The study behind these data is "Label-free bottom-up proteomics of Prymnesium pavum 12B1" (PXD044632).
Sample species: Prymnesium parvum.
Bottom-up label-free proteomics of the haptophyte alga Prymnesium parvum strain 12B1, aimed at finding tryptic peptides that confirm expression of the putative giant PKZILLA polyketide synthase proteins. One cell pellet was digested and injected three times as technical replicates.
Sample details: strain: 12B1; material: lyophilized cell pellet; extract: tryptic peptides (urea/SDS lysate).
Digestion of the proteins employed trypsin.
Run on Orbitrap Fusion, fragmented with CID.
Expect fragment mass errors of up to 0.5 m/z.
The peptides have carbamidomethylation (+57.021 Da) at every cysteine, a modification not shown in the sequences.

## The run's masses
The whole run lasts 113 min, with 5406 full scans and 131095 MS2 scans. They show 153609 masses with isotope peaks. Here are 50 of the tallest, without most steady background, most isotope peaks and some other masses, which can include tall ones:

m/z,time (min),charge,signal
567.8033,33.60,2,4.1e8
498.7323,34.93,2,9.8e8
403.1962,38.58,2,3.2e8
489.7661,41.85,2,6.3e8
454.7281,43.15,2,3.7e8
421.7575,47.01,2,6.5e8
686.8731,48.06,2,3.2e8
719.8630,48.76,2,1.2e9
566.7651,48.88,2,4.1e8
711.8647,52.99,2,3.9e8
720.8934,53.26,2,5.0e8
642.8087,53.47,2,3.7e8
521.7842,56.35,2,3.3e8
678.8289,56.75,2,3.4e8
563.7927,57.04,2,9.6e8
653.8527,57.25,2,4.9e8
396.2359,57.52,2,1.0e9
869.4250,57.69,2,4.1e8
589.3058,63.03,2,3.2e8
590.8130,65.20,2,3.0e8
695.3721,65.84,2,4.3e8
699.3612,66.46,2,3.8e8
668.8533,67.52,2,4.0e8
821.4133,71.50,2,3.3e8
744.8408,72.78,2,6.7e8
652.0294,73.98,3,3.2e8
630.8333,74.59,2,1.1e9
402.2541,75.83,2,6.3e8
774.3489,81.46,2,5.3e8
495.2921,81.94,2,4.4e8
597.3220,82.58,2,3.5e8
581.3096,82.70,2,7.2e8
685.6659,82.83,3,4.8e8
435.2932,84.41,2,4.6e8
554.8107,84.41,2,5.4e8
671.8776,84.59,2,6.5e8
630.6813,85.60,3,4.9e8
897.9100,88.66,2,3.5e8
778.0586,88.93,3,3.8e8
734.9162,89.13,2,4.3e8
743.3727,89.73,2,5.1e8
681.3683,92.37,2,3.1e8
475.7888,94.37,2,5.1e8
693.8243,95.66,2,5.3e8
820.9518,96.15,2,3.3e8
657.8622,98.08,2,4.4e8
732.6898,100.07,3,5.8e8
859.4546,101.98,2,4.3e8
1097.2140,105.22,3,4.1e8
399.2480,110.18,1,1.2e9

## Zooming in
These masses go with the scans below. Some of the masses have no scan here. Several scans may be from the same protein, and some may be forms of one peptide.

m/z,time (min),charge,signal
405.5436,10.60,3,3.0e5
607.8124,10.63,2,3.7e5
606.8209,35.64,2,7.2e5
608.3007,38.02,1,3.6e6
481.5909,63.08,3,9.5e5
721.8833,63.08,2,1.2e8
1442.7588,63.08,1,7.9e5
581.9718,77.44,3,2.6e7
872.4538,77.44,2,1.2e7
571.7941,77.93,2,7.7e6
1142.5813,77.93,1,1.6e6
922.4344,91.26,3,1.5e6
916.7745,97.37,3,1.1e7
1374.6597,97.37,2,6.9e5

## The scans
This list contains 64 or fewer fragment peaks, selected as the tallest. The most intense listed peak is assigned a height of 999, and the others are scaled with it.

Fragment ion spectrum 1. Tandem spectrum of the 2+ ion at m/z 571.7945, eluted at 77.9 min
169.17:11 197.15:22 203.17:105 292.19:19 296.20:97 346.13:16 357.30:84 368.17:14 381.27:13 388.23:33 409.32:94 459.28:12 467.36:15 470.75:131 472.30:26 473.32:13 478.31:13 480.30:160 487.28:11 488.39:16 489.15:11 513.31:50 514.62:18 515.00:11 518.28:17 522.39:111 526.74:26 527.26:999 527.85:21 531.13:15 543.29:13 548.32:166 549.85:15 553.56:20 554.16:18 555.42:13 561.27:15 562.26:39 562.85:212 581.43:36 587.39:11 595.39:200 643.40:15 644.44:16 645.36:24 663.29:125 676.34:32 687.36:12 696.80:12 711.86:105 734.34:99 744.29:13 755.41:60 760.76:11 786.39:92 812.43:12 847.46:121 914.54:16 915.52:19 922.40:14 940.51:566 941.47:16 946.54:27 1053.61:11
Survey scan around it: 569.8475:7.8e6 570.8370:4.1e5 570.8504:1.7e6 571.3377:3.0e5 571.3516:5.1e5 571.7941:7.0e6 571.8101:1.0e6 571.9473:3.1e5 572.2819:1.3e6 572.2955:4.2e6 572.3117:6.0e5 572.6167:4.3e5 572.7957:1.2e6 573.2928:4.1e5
Likeliest peptide: PVVIADCGQLA
Conf.: almost certain
From: Peptidyl-prolyl cis-trans isomerase (AB1Y20_022362, A0AB34JIL1)
Fragment matches: 203.17 is y2, 388.23 is y4, 548.32 is y5, 663.29 is y6, 734.34 is y7, 847.46 is y8, 946.54 is y9, 197.15 is b2, 296.20 is b3, 409.32 is b4, 480.30 is b5, 595.39 is b6, 755.41 is b7, 940.51 is b9, 645.36 is y6-H2O, 562.85 is prec-H2O²⁺, 941.47 is b9 M+1

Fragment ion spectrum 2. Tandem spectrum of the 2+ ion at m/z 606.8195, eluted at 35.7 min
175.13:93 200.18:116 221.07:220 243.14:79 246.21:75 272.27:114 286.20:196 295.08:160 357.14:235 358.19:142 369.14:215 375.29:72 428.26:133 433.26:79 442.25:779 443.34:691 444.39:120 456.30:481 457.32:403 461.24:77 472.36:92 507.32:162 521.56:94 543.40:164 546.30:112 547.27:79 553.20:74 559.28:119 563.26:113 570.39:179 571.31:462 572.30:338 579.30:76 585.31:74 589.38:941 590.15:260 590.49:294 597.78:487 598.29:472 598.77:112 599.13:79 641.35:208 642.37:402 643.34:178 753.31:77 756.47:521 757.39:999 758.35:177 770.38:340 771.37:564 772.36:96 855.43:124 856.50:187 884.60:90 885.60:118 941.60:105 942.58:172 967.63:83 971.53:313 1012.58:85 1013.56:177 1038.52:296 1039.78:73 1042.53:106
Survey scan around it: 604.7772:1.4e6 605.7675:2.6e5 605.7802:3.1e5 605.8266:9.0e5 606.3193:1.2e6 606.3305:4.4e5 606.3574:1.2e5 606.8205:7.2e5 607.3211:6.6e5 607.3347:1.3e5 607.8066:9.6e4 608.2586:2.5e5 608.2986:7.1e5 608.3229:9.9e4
Likeliest peptide: VADAVDAQPVAR as its M+1 isotope
Conf.: almost certain
From: VTT domain-containing protein (AB1Y20_021050, A0AB34JHM4)
Fragment matches: 175.13 is y1, 246.21 is y2, 442.25 is y4, 570.39 is y5, 641.35 is y6, 756.47 is y7, 855.43 is y8, 521.56 is y10²⁺, 286.20 is b3, 357.14 is b4, 456.30 is b5, 571.31 is b6, 642.37 is b7, 770.38 is b8, 753.31 is b8-NH3, 428.26 is a5 or y8²⁺, 597.78 is prec-H2O²⁺, 643.34 is b7 M+1

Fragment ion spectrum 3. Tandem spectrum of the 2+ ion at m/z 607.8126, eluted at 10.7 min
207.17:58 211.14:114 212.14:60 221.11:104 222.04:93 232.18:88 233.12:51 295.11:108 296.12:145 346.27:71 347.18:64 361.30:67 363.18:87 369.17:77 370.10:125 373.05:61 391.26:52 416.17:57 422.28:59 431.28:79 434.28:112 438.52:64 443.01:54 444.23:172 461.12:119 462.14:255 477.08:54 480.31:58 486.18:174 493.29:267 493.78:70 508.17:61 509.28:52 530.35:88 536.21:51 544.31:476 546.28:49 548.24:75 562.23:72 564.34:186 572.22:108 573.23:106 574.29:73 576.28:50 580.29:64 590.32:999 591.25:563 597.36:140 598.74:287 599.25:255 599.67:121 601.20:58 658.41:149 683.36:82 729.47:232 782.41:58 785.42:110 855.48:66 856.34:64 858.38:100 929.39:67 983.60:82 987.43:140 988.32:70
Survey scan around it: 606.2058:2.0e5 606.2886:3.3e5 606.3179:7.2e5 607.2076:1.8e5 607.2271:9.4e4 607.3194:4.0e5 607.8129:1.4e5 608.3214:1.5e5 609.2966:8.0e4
Likeliest peptide: AREEAGAVAQGR
Conf.: almost certain
From: VTT domain-containing protein (AB1Y20_021050, A0AB34JHM4)
Fragment matches: 232.18 is y2, 431.28 is y4, 530.35 is y5, 601.20 is y6, 658.41 is y7, 729.47 is y8, 858.38 is y9, 987.43 is y10, 572.22 is y11²⁺, 486.18 is b4, 855.48 is b9, 983.60 is b10, 211.14 is b2-NH3, 597.36 is b6-NH3, 598.74 is prec-H2O²⁺, 988.32 is y10 M+1

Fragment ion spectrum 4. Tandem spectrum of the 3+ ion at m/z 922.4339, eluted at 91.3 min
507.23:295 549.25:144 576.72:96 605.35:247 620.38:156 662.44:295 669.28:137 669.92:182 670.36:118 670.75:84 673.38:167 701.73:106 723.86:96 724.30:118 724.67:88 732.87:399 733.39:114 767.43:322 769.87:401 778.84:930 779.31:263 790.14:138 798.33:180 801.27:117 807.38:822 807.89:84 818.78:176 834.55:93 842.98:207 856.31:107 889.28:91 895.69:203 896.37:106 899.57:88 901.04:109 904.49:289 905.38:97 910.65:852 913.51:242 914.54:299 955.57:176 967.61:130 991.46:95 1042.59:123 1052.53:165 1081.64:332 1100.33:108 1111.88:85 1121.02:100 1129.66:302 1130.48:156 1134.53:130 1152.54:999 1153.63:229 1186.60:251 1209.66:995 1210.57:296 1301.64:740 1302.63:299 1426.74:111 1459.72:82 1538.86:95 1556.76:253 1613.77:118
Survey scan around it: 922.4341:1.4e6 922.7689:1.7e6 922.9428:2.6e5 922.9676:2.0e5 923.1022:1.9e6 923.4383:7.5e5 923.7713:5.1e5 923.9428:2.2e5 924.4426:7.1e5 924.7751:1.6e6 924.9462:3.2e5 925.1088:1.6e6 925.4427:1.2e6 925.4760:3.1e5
Likeliest peptide: HTGPGVLSM(+15.99)ANAGPGTN(+0.98)GSQFFLCTVK
Conf.: almost certain
From: Peptidyl-prolyl cis-trans isomerase (AB1Y20_022362, A0AB34JIL1)
Fragment matches: 507.23 is y4, 620.38 is y5, 767.43 is y6, 914.54 is y7, 1042.59 is y8, 1129.66 is y9, 1186.60 is y10, 1301.64 is y11, 1459.72 is y13, 1556.76 is y14, 778.84 is y14²⁺, 1613.77 is y15, 807.38 is y15²⁺, 842.98 is y16²⁺, 1052.53 is y20²⁺, 549.25 is b6, 662.44 is b7, 896.37 is b9, 967.61 is b10, 1081.64 is b11, 1152.54 is b12, 576.72 is b12²⁺, 1209.66 is b13, 605.35 is b13²⁺, 732.87 is b16²⁺, 818.78 is b18²⁺, 769.87 is y14-H2O²⁺, 1134.53 is b12-H2O, 673.38 is b15-H2O²⁺, 723.86 is b16-H2O²⁺, 1121.02 is b23-H2O²⁺, 1130.48 is y9 M+1, 1153.63 is b12 M+1, 1210.57 is b13 M+1, 1302.63 is y11 M+1

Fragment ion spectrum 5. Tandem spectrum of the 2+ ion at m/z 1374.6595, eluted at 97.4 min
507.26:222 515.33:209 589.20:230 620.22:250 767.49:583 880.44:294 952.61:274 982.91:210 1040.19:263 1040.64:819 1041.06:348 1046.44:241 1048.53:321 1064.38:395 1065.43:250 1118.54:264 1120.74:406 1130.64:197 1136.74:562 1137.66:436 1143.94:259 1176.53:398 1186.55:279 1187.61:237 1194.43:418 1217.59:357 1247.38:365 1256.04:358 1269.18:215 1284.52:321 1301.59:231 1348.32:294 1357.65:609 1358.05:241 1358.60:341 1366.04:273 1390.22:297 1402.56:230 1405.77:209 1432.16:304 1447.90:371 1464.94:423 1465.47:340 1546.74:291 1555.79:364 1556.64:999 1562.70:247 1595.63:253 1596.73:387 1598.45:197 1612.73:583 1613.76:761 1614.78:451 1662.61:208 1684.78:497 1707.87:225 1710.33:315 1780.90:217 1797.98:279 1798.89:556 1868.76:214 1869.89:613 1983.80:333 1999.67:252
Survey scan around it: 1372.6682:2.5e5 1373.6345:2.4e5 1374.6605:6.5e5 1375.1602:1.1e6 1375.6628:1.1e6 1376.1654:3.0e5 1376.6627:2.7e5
Relative to scan 4, this peptide measures about 16.98 Da lighter. The peaks in common include scan 4's y4, y5, y6 and y10.
Likeliest peptide: HTGPGVLSMANAGPGTNGSQFFLCTVK
Conf.: highly likely
From: Peptidyl-prolyl cis-trans isomerase (AB1Y20_022362, A0AB34JIL1)
Fragment matches: 507.26 is y4, 620.22 is y5, 767.49 is y6, 1186.55 is y10, 1555.79 is y14, 1612.73 is y15, 1797.98 is y17, 1868.76 is y18, 1256.04 is y25²⁺, 880.44 is b9, 1136.74 is b12, 1562.70 is b17, 1301.59 is b26²⁺, 1780.90 is y17-NH3, 1048.53 is b11-NH3, 1118.54 is b12-H2O, 1366.04 is prec-H2O²⁺, 1137.66 is b12 M+1, 1187.61 is y10 M+1

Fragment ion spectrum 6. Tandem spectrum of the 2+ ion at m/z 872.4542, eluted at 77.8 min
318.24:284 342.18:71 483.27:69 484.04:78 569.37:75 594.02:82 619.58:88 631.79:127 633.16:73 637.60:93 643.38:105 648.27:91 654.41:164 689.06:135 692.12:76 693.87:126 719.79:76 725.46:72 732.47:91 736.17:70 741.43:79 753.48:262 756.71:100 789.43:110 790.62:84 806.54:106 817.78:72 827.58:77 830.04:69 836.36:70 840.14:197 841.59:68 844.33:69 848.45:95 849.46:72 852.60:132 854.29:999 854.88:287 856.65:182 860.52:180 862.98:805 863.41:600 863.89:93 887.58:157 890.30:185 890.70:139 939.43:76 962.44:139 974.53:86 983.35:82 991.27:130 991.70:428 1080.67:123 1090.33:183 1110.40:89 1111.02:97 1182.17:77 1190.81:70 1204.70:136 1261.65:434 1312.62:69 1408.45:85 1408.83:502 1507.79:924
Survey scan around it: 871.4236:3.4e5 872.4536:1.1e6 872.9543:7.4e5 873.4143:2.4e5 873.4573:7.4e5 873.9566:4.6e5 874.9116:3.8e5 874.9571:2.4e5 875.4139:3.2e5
Likeliest peptide: HVVFGNVTPETMSVVK
Conf.: almost certain
From: Peptidyl-prolyl cis-trans isomerase (AB1Y20_022362, A0AB34JIL1)
Fragment matches: 890.30 is y8, 991.70 is y9, 1204.70 is y11, 1261.65 is y12, 631.79 is y12²⁺, 1408.83 is y13, 1507.79 is y14, 483.27 is b4, 654.41 is b6, 753.48 is b7, 854.29 is b8, 1080.67 is b10, 1312.62 is b12, 974.53 is y9-NH3, 594.02 is y11-H2O²⁺, 318.24 is b3-H2O, 836.36 is b8-H2O, 725.46 is a7, 862.98 is prec-H2O²⁺

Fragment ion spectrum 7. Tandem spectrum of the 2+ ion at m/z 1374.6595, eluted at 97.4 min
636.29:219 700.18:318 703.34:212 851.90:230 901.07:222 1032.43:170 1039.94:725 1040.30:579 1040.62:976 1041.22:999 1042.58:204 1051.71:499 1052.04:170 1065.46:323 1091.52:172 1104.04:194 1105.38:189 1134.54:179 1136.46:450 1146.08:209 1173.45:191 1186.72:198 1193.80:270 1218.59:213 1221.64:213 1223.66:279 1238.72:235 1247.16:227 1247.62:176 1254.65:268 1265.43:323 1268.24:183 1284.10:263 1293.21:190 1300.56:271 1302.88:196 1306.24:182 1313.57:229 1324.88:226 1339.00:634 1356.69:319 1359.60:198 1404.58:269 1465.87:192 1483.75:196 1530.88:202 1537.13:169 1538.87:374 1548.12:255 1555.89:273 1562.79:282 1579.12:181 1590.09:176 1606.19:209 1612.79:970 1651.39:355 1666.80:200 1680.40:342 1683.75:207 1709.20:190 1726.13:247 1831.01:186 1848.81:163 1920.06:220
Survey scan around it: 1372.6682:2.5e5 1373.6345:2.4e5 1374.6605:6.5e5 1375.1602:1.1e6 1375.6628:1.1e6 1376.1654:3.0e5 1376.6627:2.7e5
The same precursor as scan 5 and at about the same time. Recurring here: that scan's b12, b17, y10, y14 and y15.
Likeliest peptide: HTGPGVLSMANAGPGTNGSQFFLCTVK
Conf.: highly likely
From: Peptidyl-prolyl cis-trans isomerase (AB1Y20_022362, A0AB34JIL1)
Fragment matches: 1042.58 is y8, 1186.72 is y10, 1300.56 is y11, 1555.89 is y14, 1612.79 is y15, 1683.75 is y16, 1306.24 is y26²⁺, 1065.46 is b11, 1136.46 is b12, 1562.79 is b17, 1666.80 is y16-NH3

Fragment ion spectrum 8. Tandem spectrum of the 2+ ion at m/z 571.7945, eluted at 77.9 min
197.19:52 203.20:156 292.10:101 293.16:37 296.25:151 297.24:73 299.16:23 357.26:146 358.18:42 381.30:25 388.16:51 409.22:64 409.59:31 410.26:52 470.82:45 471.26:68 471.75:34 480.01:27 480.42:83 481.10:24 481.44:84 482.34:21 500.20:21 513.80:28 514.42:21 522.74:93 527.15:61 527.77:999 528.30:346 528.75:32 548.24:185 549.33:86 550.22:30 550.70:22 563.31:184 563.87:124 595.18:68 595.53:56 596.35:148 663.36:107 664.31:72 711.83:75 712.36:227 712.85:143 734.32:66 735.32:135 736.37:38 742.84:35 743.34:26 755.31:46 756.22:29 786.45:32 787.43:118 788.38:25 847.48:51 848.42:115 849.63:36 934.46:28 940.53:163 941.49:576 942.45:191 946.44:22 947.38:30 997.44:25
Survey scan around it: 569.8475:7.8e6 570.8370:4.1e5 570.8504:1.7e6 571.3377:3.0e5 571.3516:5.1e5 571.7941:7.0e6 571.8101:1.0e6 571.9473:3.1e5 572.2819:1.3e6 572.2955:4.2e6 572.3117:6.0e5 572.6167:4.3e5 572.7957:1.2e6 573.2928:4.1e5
The same precursor as scan 1 and at about the same time. Shared peaks include that scan's b9, y2, y4, y5, y6, y7, y8 and y9.
Likeliest peptide: PVVIADCGQLA
Conf.: almost certain
From: Peptidyl-prolyl cis-trans isomerase (AB1Y20_022362, A0AB34JIL1)
Fragment matches: 203.20 is y2, 388.16 is y4, 548.24 is y5, 663.36 is y6, 734.32 is y7, 847.48 is y8, 946.44 is y9, 197.19 is b2, 296.25 is b3, 480.42 is b5, 595.53 is b6, 940.53 is b9, 381.30 is a4, 549.33 is y5 M+1

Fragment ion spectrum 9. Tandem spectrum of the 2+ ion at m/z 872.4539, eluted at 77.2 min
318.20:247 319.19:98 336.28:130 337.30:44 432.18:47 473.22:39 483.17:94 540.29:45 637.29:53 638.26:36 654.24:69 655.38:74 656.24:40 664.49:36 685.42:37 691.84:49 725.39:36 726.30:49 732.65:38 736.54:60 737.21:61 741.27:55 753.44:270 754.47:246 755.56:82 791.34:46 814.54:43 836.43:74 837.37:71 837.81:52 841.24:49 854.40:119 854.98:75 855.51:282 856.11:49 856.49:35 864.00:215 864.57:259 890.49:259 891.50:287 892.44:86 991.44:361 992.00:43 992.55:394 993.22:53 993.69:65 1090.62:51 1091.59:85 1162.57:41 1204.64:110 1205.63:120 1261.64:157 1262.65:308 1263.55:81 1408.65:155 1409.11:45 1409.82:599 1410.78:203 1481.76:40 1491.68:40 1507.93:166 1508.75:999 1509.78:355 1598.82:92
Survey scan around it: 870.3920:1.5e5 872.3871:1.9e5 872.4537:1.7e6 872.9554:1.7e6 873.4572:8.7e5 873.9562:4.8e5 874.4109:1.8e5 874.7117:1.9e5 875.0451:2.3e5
Same precursor as scan 6. The peaks in common include scan 6's b7, b8, y8, y9, y11, y12, y13 and y14.
Likeliest peptide: HVVFGNVTPETMSVVK
Conf.: almost certain
From: Peptidyl-prolyl cis-trans isomerase (AB1Y20_022362, A0AB34JIL1)
Fragment matches: 432.18 is y4, 664.49 is y6, 890.49 is y8, 991.44 is y9, 1090.62 is y10, 1204.64 is y11, 1261.64 is y12, 1408.65 is y13, 1507.93 is y14, 336.28 is b3, 483.17 is b4, 540.29 is b5, 654.24 is b6, 753.44 is b7, 854.40 is b8, 318.20 is b3-H2O, 637.29 is b6-NH3, 736.54 is b7-NH3, 836.43 is b8-H2O, 1481.76 is b14-NH3, 725.39 is a7

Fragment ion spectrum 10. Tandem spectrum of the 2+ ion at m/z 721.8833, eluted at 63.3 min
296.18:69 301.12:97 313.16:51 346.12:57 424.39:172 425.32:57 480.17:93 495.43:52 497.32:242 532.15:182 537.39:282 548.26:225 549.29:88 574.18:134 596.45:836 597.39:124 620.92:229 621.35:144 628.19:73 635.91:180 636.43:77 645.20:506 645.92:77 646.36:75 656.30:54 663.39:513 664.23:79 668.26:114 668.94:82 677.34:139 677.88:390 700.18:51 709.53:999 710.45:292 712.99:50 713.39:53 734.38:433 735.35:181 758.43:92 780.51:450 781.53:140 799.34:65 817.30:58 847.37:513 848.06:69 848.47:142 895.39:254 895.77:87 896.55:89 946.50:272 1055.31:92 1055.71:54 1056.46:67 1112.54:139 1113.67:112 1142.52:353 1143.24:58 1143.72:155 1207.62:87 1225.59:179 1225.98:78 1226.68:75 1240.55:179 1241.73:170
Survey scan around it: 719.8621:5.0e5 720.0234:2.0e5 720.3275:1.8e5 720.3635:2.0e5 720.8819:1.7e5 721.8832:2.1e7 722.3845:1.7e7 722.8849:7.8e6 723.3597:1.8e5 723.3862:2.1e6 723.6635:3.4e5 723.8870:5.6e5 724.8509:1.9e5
Compared with scan 1, the neutral mass is about 300.18 Da heavier. Recurring here: scan 1's y5, y6, y7, y8 and y9. Shifted by that mass: scan 1's b2 to 497.32 (b5 here), b3 to 596.45 (b6 here), b4 to 709.53 (b7 here), b5 to 780.51 (b8 here), b6 to 895.39 (b9 here).
Likeliest peptide: TAKPVVIADCGQLA
Conf.: almost certain
From: Peptidyl-prolyl cis-trans isomerase (AB1Y20_022362, A0AB34JIL1)
Fragment matches: 548.26 is y5, 663.39 is y6, 734.38 is y7, 847.37 is y8, 946.50 is y9, 1142.52 is y11, 635.91 is y12²⁺, 301.12 is b3, 497.32 is b5, 596.45 is b6, 709.53 is b7, 780.51 is b8, 895.39 is b9, 1055.71 is b10, 1112.54 is b11, 1240.55 is b12, 620.92 is b12²⁺, 677.34 is b13²⁺, 313.16 is y3-H2O, 480.17 is b5-NH3, 712.99 is prec-H2O²⁺, 549.29 is y5 M+1, 597.39 is b6 M+1, 664.23 is y6 M+1, 710.45 is b7 M+1, 735.35 is y7 M+1, 781.53 is b8 M+1, 1113.67 is b11 M+1, 1241.73 is b12 M+1

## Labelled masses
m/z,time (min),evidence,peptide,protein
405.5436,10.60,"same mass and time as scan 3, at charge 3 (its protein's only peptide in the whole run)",AREEAGAVAQGR,VTT domain-containing protein (A0AB34JHM4) (rests on one peptide)
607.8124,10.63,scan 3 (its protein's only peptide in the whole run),AREEAGAVAQGR,VTT domain-containing protein (A0AB34JHM4) (rests on one peptide)
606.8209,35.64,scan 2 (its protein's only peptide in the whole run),VADAVDAQPVAR as its M+1 isotope,VTT domain-containing protein (A0AB34JHM4) (rests on one peptide)
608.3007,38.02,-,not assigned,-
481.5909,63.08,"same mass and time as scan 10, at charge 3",TAKPVVIADCGQLA,Peptidyl-prolyl cis-trans isomerase (A0AB34JIL1)
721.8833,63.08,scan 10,TAKPVVIADCGQLA,Peptidyl-prolyl cis-trans isomerase (A0AB34JIL1)
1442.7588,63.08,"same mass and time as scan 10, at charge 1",TAKPVVIADCGQLA,Peptidyl-prolyl cis-trans isomerase (A0AB34JIL1)
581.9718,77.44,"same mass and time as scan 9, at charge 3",HVVFGNVTPETMSVVK,Peptidyl-prolyl cis-trans isomerase (A0AB34JIL1)
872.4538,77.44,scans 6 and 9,HVVFGNVTPETMSVVK,Peptidyl-prolyl cis-trans isomerase (A0AB34JIL1)
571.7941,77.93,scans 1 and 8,PVVIADCGQLA,Peptidyl-prolyl cis-trans isomerase (A0AB34JIL1)
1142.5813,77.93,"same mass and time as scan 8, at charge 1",PVVIADCGQLA,Peptidyl-prolyl cis-trans isomerase (A0AB34JIL1)
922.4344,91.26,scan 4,HTGPGVLSM(+15.99)ANAGPGTN(+0.98)GSQFFLCTVK,Peptidyl-prolyl cis-trans isomerase (A0AB34JIL1)
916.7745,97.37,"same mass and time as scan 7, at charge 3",HTGPGVLSMANAGPGTNGSQFFLCTVK,Peptidyl-prolyl cis-trans isomerase (A0AB34JIL1)
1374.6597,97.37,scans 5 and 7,HTGPGVLSMANAGPGTNGSQFFLCTVK,Peptidyl-prolyl cis-trans isomerase (A0AB34JIL1)

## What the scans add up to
- Scans 1, 4, 5, 6, 7, 8, 9 and 10: 4 peptides of Peptidyl-prolyl cis-trans isomerase (AB1Y20_022362, A0AB34JIL1). These scans cover residues 99-125, 133-148 and 160-173 of its 173 residues.
- Scans 2 and 3: 2 peptides of VTT domain-containing protein (AB1Y20_021050, A0AB34JHM4). These scans cover residues 211-222 and 423-434 of its 514 residues.